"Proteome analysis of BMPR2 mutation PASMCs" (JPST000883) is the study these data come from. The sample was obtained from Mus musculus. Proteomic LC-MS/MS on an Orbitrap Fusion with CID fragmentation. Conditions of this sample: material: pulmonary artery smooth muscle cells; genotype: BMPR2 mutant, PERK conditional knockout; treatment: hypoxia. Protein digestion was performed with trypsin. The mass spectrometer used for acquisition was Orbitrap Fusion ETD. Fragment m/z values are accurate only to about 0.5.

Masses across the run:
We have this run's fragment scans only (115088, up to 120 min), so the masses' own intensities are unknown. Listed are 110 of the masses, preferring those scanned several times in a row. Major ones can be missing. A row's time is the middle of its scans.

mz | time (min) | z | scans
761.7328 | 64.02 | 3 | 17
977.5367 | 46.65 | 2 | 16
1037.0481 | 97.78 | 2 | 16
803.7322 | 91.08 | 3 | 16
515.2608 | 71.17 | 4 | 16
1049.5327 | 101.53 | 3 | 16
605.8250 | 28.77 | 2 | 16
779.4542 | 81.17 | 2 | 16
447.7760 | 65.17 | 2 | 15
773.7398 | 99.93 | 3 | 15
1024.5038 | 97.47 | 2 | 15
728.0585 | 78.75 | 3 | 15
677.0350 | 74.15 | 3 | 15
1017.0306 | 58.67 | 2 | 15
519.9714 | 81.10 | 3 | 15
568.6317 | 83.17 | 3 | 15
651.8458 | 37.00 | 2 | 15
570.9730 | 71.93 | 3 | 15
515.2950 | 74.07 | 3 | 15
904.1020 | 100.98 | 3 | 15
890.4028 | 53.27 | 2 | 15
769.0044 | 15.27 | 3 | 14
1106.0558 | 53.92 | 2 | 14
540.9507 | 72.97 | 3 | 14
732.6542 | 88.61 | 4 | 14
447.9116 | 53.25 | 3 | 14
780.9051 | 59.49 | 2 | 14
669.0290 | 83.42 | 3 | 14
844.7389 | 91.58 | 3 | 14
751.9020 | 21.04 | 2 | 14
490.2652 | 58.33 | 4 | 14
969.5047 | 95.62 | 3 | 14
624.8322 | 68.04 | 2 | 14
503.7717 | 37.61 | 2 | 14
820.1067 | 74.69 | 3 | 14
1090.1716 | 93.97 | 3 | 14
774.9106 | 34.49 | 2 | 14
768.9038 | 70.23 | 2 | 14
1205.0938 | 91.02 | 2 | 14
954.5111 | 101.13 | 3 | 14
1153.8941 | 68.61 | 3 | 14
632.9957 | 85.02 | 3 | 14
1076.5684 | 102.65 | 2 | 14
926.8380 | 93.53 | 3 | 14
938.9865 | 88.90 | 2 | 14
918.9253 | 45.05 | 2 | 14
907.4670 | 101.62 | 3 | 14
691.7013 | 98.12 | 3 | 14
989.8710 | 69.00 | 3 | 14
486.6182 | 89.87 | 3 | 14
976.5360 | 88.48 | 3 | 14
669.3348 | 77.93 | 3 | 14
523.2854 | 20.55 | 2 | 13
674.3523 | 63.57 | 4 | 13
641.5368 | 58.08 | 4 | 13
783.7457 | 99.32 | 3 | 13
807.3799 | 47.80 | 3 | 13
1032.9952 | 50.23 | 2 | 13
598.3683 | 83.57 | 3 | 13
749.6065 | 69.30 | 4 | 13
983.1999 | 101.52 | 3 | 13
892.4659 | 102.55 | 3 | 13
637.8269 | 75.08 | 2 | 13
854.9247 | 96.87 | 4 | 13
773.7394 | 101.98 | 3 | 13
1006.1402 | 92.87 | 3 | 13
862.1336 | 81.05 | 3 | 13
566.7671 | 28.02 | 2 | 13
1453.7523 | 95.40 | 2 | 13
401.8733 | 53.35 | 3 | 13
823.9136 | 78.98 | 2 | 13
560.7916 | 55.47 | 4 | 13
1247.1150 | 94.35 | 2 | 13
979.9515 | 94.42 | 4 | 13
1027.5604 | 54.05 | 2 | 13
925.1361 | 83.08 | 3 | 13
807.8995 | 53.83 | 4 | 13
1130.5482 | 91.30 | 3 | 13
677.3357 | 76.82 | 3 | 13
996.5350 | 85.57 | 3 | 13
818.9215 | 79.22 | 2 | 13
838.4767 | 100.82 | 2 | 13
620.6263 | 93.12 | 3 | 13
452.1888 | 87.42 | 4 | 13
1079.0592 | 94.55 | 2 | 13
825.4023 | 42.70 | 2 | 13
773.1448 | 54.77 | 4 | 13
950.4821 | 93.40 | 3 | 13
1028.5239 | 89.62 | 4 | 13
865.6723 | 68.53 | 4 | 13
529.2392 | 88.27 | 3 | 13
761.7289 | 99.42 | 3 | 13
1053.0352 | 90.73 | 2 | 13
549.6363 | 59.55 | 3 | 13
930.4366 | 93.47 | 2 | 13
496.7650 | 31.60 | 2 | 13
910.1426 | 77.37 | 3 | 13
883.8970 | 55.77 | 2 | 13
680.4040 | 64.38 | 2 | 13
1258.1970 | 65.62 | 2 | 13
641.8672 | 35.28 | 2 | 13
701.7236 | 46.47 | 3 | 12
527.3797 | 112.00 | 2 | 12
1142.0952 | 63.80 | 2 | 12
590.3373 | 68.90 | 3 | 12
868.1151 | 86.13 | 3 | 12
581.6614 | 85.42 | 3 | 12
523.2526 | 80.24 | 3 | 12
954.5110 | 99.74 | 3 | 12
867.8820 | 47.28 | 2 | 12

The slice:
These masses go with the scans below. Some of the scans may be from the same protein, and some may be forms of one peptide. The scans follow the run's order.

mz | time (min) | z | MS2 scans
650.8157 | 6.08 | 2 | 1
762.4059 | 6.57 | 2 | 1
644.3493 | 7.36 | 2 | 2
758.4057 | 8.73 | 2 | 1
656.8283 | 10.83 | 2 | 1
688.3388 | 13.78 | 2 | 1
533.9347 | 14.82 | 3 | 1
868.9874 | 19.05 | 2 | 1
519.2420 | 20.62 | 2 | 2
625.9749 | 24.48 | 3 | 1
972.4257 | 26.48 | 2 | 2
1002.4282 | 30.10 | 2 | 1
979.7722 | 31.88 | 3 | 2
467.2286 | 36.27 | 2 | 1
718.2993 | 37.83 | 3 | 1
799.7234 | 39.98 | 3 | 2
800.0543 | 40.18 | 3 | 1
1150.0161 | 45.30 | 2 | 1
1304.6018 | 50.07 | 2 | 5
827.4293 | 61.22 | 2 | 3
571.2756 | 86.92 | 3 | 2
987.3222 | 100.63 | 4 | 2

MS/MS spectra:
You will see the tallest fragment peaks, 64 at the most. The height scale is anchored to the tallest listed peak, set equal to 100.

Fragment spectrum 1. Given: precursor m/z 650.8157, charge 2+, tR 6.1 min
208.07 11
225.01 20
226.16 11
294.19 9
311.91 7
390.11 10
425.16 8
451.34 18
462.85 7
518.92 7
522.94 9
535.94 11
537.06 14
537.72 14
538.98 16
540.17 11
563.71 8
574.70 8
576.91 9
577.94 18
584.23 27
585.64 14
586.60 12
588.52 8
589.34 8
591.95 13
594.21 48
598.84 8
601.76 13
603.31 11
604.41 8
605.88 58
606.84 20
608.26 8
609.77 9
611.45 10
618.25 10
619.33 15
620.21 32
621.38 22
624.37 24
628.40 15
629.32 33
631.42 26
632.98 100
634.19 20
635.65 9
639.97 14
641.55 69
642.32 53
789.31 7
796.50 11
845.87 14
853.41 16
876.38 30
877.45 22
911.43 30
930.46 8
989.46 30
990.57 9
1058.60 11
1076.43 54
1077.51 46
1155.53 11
Labelled peaks: 225.01: b2, 390.11: y3, 425.16: b4, 538.98: y10^2+, 641.55: p-H2O^2+, 789.31: y7, 796.50: b8, 876.38: y8, 911.43: b9, 989.46: y9, 990.57: y9 13C, 1076.43: y10, 1077.51: y10 13C
Assignment: SHSLSGARDNEK [99%]

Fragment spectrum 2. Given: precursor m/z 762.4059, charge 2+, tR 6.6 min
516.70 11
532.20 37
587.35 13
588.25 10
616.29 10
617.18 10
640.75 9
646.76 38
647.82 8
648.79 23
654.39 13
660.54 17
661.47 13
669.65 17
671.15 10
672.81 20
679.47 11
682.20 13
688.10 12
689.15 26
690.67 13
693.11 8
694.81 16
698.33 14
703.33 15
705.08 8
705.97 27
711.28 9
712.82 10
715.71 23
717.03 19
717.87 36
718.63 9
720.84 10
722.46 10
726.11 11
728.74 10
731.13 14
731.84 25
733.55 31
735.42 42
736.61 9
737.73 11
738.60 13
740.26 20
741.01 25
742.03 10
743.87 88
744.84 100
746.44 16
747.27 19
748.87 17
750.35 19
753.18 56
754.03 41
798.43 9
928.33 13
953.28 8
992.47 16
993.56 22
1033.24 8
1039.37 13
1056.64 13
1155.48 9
Labelled peaks: 532.20: y5, 705.97: y12^2+, 735.42: b6, 736.61: b6 13C, 753.18: p-H2O^2+, 992.47: b8
Assignment: LTHVQRQEAAQSR [90%]

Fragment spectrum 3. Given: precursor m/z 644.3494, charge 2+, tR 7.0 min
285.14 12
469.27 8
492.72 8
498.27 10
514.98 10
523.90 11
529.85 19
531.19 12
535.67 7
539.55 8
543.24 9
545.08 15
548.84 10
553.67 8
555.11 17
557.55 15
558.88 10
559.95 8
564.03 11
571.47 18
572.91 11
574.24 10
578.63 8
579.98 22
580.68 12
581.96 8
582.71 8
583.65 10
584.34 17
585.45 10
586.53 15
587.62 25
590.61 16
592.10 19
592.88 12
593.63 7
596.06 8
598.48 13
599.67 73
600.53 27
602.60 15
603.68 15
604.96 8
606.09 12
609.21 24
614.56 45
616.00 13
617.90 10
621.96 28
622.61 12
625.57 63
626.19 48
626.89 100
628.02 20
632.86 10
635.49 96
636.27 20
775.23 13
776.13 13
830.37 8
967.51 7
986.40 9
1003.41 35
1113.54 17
Labelled peaks: 285.14: b2, 614.56: b5, 635.49: p-H2O^2+, 1003.41: y8, 1113.54: b9
Assignment: KRVETSQHFR [95%]

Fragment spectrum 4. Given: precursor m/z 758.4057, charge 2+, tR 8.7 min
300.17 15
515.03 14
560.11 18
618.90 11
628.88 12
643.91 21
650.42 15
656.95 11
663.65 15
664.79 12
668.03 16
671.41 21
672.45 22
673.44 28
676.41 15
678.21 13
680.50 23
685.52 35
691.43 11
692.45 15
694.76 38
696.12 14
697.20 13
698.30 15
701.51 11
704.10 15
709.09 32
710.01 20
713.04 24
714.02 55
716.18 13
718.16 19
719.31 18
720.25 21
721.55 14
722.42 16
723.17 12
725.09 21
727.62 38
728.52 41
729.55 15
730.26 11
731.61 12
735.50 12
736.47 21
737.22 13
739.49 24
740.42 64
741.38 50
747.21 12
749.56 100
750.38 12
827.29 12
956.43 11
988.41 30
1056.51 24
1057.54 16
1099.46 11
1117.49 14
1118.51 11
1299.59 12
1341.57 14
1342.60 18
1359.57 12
Labelled peaks: 300.17: b3, 673.44: y12^2+, 685.52: b13^2+, 696.12: b7-H2O, 709.09: y13^2+, 714.02: b7, 749.56: p-H2O^2+, 988.41: y9, 1056.51: b10, 1057.54: b10 13C, 1099.46: y10-H2O, 1117.49: y10, 1118.51: y10 13C
Assignment: VAEVEGEKVDNKAK [99%]

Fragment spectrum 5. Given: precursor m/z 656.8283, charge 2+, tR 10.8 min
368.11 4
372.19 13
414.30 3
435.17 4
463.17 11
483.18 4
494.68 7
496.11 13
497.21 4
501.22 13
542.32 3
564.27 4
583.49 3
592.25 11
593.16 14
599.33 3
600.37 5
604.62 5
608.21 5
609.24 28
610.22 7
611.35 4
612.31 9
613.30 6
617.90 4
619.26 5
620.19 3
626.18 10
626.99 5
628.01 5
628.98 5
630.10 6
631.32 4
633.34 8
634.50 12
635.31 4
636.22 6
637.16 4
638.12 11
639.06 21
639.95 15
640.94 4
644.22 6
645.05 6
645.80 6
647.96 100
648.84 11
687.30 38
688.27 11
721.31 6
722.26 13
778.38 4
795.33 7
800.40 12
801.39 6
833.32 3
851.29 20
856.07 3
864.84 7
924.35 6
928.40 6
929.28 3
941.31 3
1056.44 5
Labelled peaks: 368.11: b3-NH3, 372.19: y3, 496.11: b4-NH3, 497.21: b4-NH3 13C, 501.22: y4, 608.21: b5-H2O, 609.24: b5-NH3, 610.22: b5-NH3 13C, 612.31: y5-H2O, 626.18: b5, 626.99: b5 13C, 647.96: p-H2O^2+, 687.30: y6, 688.27: y6 13C, 795.33: b7-NH3, 800.40: y7, 801.39: y7 13C, 924.35: b8-NH3, 928.40: y8, 929.28: y8 13C, 941.31: b8, 1056.44: y9
Assignment: QQQQLGEEPQK [99%]

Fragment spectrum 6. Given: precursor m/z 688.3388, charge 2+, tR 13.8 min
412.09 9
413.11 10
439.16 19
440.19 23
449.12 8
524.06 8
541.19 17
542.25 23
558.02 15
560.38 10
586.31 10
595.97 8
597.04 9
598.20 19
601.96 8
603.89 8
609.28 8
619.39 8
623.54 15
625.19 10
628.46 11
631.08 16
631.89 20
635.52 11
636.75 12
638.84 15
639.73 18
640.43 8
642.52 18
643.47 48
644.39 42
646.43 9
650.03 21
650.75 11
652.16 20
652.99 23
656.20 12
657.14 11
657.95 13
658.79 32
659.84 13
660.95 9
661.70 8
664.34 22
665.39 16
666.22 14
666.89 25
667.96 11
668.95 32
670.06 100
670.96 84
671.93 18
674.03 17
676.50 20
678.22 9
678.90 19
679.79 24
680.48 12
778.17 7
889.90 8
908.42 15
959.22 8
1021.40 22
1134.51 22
Labelled peaks: 413.11: y3, 560.38: y4, 598.20: b5-H2O, 1134.51: y9
Assignment: QINMESIFHEK [45%] / something else [55%]

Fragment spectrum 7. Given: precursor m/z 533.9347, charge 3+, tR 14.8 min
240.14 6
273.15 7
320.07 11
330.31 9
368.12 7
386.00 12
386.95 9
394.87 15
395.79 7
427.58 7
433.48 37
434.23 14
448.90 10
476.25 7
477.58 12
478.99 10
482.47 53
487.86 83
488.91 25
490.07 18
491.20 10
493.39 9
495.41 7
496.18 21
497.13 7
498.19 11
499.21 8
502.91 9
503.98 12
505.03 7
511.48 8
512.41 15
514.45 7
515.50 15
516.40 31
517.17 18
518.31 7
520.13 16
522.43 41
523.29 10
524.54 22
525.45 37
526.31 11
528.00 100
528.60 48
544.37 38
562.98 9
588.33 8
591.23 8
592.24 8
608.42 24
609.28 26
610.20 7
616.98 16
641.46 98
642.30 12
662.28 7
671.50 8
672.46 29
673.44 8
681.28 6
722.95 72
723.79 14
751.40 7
Labelled peaks: 240.14: b2-NH3, 330.31: y5^2+, 368.12: b3-NH3, 394.87: y6^2+, 434.23: y3, 487.86: y8^2+, 496.18: b4-NH3, 497.13: b4-NH3 13C, 528.00: p-H2O^3+, 544.37: y9^2+ or y4-H2O, 608.42: y10^2+ or b5-H2O, 609.28: b5-NH3, 610.20: b5-NH3 13C, 641.46: y5-H2O, 642.30: y5-H2O 13C, 672.46: y11^2+
Assignment: QQQQLGEEPQKMR [99%]

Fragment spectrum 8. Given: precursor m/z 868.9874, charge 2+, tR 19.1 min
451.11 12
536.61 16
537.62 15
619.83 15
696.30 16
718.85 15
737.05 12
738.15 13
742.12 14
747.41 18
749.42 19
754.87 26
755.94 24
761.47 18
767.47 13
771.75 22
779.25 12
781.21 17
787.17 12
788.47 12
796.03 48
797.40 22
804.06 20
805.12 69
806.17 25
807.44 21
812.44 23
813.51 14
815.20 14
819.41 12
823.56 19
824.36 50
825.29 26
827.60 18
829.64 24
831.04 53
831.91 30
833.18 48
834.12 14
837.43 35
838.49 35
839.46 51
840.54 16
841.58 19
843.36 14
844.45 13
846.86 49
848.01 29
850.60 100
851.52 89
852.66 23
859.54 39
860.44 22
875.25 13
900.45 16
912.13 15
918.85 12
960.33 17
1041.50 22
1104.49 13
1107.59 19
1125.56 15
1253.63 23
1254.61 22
Labelled peaks: 796.03: b13^2+, 812.44: y13^2+, 819.41: b7-H2O, 837.43: b7, 859.54: p-H2O^2+, 900.45: y7, 1253.63: y10, 1254.61: y10 13C
Assignment: LLKEHSELQNRLEK [90%]

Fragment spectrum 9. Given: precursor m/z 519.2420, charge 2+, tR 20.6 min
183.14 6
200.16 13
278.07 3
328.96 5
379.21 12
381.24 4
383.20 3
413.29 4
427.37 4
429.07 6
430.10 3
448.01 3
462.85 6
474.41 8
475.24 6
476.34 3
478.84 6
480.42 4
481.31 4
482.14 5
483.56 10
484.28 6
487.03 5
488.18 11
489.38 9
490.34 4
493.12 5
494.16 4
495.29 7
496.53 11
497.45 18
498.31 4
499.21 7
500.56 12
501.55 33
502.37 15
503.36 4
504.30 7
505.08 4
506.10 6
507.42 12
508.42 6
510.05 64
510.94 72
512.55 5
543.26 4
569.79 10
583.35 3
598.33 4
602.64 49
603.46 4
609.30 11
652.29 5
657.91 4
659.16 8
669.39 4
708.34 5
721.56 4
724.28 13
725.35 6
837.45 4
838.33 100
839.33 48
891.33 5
Labelled peaks: 183.14: b2-NH3, 200.16: b2, 278.07: y2, 379.21: y3, 429.07: b4, 483.56: y8^2+, 493.12: y4-NH3, 609.30: y5, 659.16: b6, 724.28: y6, 725.35: y6 13C, 838.33: y7, 839.33: y7 13C, 891.33: b8
Assignment: AQNDVMTMK [99%]

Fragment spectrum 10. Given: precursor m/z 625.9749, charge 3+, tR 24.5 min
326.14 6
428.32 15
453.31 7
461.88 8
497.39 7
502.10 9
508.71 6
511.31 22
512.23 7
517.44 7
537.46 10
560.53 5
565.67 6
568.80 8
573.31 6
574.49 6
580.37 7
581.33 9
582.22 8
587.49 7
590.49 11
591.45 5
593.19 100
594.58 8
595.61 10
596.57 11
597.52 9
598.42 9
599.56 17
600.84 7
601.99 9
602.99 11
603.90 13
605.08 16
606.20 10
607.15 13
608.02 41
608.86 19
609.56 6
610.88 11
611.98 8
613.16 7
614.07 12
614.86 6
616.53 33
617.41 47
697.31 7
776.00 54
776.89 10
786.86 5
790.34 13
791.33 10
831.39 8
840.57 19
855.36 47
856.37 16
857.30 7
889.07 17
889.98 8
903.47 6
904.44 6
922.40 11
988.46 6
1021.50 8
Labelled peaks: 326.14: b3, 428.32: y7^2+, 461.88: b8^2+, 511.31: b9^2+, 590.49: y10^2+, 593.19: y15^3+, 697.31: b6, 776.00: y13^2+, 840.57: y14^2+, 855.36: y7, 856.37: y7 13C, 889.07: y15^2+, 904.44: b8-H2O, 922.40: b8, 1021.50: b9
Assignment: VPEPC[+57.0215]NPKVPEPC[+57.0215]QPK [90%]

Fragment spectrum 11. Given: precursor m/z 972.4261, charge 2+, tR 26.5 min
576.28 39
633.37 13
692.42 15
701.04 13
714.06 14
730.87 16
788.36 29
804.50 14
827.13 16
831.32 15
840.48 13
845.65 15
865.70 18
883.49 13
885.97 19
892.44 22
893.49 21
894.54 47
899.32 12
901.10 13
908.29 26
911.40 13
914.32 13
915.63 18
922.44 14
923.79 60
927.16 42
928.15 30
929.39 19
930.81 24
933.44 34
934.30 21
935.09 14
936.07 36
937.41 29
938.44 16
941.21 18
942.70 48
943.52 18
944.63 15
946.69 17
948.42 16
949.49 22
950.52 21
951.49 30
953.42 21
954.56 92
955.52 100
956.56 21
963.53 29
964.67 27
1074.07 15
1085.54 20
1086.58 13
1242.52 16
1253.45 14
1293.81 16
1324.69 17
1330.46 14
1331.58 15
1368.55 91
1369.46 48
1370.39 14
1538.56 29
Labelled peaks: 576.28: y5, 892.44: y15^2+, 948.42: y8, 963.53: p-H2O^2+, 1253.45: b10, 1324.69: y11, 1368.55: b11, 1369.46: b11 13C, 1538.56: b13
Assignment: C[+57.0215]VC[+57.0215]AEGYRQEDGIC[+57.0215]VK [98%]

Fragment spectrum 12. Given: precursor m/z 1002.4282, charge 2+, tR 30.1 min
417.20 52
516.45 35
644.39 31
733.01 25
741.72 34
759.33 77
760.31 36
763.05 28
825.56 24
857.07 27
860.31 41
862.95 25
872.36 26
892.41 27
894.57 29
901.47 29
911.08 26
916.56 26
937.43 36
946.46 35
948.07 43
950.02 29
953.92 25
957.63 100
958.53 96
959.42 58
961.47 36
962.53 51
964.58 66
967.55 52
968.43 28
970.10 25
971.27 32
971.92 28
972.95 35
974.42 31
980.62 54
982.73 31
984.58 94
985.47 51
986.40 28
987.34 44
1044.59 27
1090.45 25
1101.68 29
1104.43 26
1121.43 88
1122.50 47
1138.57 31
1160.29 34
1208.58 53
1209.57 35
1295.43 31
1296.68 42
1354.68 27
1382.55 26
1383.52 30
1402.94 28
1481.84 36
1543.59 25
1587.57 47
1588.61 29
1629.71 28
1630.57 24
Labelled peaks: 417.20: y3, 516.45: y4, 644.39: y5, 759.33: y6, 760.31: y6 13C, 860.31: y7, 862.95: y15-H2O^2+, 872.36: y15^2+, 961.47: y8, 1104.43: y9-NH3, 1121.43: y9, 1122.50: y9 13C, 1208.58: y10, 1209.57: y10 13C, 1295.43: y11, 1382.55: y12, 1587.57: b14, 1588.61: b14 13C, 1629.71: y14, 1630.57: y14 13C
Assignment: TC[+57.0215]LSC[+57.0215]SSSC[+57.0215]TTDQVEIR [99%]

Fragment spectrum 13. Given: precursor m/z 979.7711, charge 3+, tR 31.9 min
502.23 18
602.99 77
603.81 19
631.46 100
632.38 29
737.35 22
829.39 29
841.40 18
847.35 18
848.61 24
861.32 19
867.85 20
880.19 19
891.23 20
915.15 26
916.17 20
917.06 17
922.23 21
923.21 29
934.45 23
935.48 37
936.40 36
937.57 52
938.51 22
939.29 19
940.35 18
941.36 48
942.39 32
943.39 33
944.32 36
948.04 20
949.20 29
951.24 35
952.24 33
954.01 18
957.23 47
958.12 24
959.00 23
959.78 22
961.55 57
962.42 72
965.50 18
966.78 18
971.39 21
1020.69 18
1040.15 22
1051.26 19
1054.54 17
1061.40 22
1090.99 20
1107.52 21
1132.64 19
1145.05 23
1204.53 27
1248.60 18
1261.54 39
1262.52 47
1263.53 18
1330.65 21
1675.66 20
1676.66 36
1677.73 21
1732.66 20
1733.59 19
Labelled peaks: 737.35: b13^2+, 934.45: b8, 962.42: b17-H2O^2+, 966.78: y16^2+, 971.39: b17^2+, 1262.52: b11, 1263.53: b11 13C
Assignment: GEDQTC[+57.0215]DQAQENPSPRQLSDYELQK as its M+1 isotope [30%] / something else [70%]

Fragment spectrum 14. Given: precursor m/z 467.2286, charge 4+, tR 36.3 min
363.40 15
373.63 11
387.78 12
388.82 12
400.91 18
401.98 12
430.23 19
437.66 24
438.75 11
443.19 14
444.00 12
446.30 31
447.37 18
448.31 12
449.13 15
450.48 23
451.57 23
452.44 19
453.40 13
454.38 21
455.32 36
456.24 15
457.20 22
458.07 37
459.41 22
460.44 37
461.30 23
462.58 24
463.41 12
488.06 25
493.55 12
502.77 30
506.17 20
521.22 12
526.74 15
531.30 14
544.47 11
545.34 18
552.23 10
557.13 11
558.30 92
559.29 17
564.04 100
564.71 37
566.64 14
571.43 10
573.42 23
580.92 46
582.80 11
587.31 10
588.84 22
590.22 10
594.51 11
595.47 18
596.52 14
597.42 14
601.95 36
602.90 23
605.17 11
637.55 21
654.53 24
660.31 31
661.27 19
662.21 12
Labelled peaks: 458.07: b4, 460.44: y4, 545.34: b5, 601.95: b11-H2O^2+
Assignment: EIQSSNLETAM[+15.9949]SVIGDR [90%]

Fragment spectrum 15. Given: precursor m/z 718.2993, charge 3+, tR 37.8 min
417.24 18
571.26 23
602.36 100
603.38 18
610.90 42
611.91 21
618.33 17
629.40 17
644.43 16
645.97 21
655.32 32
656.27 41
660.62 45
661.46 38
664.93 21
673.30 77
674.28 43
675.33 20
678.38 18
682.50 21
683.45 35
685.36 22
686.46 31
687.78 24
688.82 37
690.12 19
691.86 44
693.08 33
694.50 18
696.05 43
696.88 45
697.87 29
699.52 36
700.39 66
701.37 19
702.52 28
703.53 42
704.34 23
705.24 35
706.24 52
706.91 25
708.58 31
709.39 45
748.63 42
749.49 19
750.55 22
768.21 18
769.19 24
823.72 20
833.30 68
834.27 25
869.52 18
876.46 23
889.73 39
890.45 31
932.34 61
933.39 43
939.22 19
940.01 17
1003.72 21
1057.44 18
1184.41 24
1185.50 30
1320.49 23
Labelled peaks: 417.24: y7^2+, 602.36: b10-H2O^2+, 660.62: b11^2+, 673.30: y6, 674.28: y6 13C, 833.30: y7, 834.27: y7 13C, 932.34: y8, 933.39: y8 13C, 939.22: b16^2+, 1003.72: b17^2+, 1320.49: b11
Assignment: C[+57.0215]LDVDEC[+57.0215]ETVVC[+57.0215]PGENEK [90%]

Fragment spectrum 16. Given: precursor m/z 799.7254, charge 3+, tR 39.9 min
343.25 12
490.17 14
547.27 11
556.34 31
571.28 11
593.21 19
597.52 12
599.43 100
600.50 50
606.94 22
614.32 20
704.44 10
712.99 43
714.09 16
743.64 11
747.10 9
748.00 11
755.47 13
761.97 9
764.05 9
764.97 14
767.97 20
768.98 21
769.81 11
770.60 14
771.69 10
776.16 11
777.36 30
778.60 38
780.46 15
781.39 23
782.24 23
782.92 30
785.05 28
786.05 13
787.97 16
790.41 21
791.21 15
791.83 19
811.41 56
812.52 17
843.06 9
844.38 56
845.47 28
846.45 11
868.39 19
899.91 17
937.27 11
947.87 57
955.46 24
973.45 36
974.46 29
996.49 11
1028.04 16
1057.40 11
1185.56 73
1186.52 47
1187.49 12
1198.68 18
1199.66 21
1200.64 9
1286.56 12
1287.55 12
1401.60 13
Labelled peaks: 343.25: y3, 490.17: y4, 547.27: b11-H2O^2+, 556.34: b11^2+, 571.28: a6, 599.43: b6, 600.50: b6 13C, 606.94: b12^2+, 712.99: b14^2+, 748.00: y21^3+, 777.36: b15^2+, 785.05: y14-H2O^2+, 811.41: b8, 812.52: b8 13C, 844.38: y7, 845.47: y7 13C, 868.39: b9, 899.91: y16^2+, 973.45: y8, 996.49: b10, 1028.04: b19^2+, 1185.56: y10, 1186.52: y10 13C, 1286.56: y11, 1287.55: y11 13C, 1401.60: y12
Assignment: RAAATQPDGKDTPDEPWAFPAR [99%]

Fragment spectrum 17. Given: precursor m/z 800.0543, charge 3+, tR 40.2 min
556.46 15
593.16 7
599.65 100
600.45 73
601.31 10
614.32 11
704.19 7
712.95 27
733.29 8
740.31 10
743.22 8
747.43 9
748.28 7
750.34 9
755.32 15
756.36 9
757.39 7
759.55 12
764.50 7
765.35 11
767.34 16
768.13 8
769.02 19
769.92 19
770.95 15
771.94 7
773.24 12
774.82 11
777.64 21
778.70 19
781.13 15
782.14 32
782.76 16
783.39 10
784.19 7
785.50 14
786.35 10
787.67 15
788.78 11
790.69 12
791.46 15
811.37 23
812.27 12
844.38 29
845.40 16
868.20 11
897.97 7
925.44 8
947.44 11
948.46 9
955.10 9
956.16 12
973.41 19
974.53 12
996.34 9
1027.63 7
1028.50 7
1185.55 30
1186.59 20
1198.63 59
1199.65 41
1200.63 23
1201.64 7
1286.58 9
Against scan 16, this peptide measures about 0.99 Da heavier. Recurring here: scan 16's b19^2+, y7, y8, y10 and y11.
Labelled peaks: 593.16: y10^2+, 747.43: y6, 765.35: y13^2+, 844.38: y7, 845.40: y7 13C, 955.10: b18^2+, 973.41: y8, 974.53: y8 13C, 1028.50: b19^2+, 1185.55: y10, 1186.59: y10 13C, 1286.58: y11
Assignment: RAAATQ[+0.9840]PDGKDTPDEPWAFPAR [55%] / RAAATQPDGKDTPDEPWAFPAR as its M+1 isotope [25%] / something else [20%]
Deamidation and a 13C precursor both add about 1 Da.

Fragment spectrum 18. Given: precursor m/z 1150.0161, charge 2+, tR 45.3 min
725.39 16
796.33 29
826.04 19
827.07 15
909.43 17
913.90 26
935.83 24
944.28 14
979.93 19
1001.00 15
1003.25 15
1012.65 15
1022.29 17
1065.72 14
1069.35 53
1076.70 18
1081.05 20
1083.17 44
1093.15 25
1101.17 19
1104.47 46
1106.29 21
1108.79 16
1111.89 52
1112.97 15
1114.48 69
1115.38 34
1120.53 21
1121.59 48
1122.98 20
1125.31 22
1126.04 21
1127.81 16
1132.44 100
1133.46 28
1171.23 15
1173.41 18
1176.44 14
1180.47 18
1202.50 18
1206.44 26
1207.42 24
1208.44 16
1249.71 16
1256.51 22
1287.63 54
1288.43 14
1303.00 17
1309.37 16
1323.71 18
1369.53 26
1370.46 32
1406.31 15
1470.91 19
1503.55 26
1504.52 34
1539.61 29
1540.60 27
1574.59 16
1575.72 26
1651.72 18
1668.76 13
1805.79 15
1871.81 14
Labelled peaks: 725.39: y6, 796.33: y7, 909.43: y8, 1069.35: y9, 1206.44: y10, 1207.42: y10 13C, 1369.53: y11, 1503.55: b13, 1539.61: y13, 1540.60: y13 13C, 1574.59: b14
Assignment: SVQDSDQGLYHC[+57.0215]IATENSFK [99%]

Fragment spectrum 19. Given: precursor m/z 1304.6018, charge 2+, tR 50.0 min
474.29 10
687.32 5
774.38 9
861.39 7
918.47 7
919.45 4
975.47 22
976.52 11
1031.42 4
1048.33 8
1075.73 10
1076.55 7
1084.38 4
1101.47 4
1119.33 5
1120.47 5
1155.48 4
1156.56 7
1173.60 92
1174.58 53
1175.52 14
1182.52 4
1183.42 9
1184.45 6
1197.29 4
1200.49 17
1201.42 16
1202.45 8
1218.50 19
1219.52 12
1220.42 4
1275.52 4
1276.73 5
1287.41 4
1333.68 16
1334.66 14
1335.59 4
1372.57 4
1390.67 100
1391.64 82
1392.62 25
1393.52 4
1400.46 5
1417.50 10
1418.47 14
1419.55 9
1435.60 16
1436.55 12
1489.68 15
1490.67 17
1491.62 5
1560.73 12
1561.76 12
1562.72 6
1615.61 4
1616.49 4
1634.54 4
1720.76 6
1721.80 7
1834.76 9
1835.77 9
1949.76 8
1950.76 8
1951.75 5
Labelled peaks: 774.38: a11, 861.39: a12, 918.47: a13, 1101.47: y13-NH3, 1200.49: b17-H2O, 1218.50: b17, 1219.52: b17 13C, 1275.52: b18, 1276.73: y15, 1333.68: y16, 1334.66: y16 13C, 1372.57: y17-H2O, 1390.67: y17, 1391.64: y17 13C, 1490.67: b21, 1491.62: b21 13C, 1634.54: b23
Assignment: AAGAM[+15.9949]AGAAGGSGAGGSGGASGSGPSGLGSGSKK [60%] / something else [40%]

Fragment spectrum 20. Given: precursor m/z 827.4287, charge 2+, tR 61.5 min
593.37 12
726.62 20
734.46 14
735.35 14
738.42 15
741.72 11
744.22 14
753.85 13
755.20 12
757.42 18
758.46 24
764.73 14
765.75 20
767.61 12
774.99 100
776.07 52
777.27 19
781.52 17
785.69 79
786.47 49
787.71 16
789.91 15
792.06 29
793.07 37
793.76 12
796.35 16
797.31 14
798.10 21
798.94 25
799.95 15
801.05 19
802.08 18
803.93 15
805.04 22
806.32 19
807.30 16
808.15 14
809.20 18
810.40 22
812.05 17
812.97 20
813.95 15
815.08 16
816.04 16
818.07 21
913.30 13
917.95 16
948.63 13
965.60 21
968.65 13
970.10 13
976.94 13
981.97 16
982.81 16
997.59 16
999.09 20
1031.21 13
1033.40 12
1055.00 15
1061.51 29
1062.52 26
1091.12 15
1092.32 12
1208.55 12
Labelled peaks: 593.37: b5, 734.46: y6, 1061.51: y9, 1208.55: y10
Assignment: TTKDFPDDVVTFIR [90%]

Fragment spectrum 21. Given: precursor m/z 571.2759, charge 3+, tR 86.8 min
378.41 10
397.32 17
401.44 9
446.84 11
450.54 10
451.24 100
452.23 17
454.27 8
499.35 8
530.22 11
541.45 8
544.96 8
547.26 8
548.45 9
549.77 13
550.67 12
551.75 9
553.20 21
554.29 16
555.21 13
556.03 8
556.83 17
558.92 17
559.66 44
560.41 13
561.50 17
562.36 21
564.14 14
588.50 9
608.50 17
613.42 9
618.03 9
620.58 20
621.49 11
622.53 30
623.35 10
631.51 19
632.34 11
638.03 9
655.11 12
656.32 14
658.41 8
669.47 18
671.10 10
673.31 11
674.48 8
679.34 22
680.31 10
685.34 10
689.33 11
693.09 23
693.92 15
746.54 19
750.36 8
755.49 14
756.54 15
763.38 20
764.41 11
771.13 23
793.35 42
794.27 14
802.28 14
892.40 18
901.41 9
Labelled peaks: 397.32: b8^2+, 451.24: y9-H2O^2+, 454.27: y4-H2O or b5-H2O, 656.32: y13^2+, 669.47: b14^2+, 793.35: b8, 794.27: b8 13C
Assignment: IASEASFSSSEGSPLSR [90%]

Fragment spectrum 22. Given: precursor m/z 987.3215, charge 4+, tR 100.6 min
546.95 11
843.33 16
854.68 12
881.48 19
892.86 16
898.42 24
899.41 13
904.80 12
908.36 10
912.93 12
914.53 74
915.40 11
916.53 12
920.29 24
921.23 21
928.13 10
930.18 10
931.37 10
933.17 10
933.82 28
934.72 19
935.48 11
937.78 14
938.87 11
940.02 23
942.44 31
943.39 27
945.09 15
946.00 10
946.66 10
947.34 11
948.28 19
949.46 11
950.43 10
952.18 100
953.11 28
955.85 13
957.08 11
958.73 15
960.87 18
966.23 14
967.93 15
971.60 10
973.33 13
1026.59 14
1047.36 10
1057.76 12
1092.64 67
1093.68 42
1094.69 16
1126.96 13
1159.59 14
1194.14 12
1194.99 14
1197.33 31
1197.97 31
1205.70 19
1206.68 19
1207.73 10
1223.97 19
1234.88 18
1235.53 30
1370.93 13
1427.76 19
Labelled peaks: 546.95: y10^2+, 881.48: y8, 914.53: b26^3+, 916.53: y18^2+, 946.66: b8, 952.18: b27^3+, 966.23: y19^2+, 1057.76: b19^2+, 1092.64: y10, 1093.68: y10 13C, 1197.33: b34^3+, 1205.70: y11, 1370.93: b26^2+
Assignment: HLQLAIRNDEELNKLLGGVTIAQGGVLPNIQAVLLPK as its M+1 isotope [45%] / something else [55%]

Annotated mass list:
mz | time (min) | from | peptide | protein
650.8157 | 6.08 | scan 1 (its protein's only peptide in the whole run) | SHSLSGARDNEK | Tmem184b (rests on one peptide)
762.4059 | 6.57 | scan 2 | LTHVQRQEAAQSR | Ccdc47
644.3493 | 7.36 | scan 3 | KRVETSQHFR | Tmpo
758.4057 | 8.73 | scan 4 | VAEVEGEKVDNKAK | Letm1
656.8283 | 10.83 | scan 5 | QQQQLGEEPQK | Sema3c
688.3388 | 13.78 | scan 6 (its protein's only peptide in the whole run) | QINMESIFHEK (only a guess) | Atxn3, if the peptide is right (rests on one peptide)
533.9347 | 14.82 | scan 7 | QQQQLGEEPQKMR | Sema3c
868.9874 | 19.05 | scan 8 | LLKEHSELQNRLEK | Bcap29
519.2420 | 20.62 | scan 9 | AQNDVMTMK | Bcap29
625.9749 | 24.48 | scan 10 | VPEPC[+57.0215]NPKVPEPC[+57.0215]QPK | Sprr1a
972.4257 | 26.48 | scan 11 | C[+57.0215]VC[+57.0215]AEGYRQEDGIC[+57.0215]VK | Creld1
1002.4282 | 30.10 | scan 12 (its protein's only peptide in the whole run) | TC[+57.0215]LSC[+57.0215]SSSC[+57.0215]TTDQVEIR | Tnfrsf1b (rests on one peptide)
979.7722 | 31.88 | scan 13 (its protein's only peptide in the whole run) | GEDQTC[+57.0215]DQAQENPSPRQLSDYELQK as its M+1 isotope (only a guess) | Zc2hc1c, if the peptide is right (rests on one peptide)
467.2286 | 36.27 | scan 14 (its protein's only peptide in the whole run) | EIQSSNLETAM[+15.9949]SVIGDR | Hypk (rests on one peptide)
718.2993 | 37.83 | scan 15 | C[+57.0215]LDVDEC[+57.0215]ETVVC[+57.0215]PGENEK | Creld1
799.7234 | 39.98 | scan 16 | RAAATQPDGKDTPDEPWAFPAR | Snd1
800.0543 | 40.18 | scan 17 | RAAATQ[+0.9840]PDGKDTPDEPWAFPAR (uncertain) | Snd1, if the peptide is right
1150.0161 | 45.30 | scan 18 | SVQDSDQGLYHC[+57.0215]IATENSFK | Sema3c
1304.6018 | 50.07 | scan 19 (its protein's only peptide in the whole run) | AAGAM[+15.9949]AGAAGGSGAGGSGGASGSGPSGLGSGSKK (uncertain) | Dmrt1, if the peptide is right (rests on one peptide)
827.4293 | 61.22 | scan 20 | TTKDFPDDVVTFIR | Sema3c
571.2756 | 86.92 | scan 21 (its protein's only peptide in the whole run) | IASEASFSSSEGSPLSR | Kiz (rests on one peptide)
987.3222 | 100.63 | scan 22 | HLQLAIRNDEELNKLLGGVTIAQGGVLPNIQAVLLPK as its M+1 isotope (only a guess) | H2ax, if the peptide is right

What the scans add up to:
- Scans 5, 7, 18 and 20: 4 peptides of Semaphorin-3C (Sema3c, Q62181). These scans cover residues 389-402, 632-651 and 714-726 of its 751 residues.
- Scans 8 and 9: 2 peptides of B-cell receptor-associated protein 29 (Bcap29, Q61334). These scans cover residues 200-208 and 221-234 of its 240 residues.
- Scans 11 and 15: 2 peptides of Protein disulfide isomerase Creld1 (Creld1, Q91XD7). These scans cover residues 303-320 and 330-345 of its 420 residues.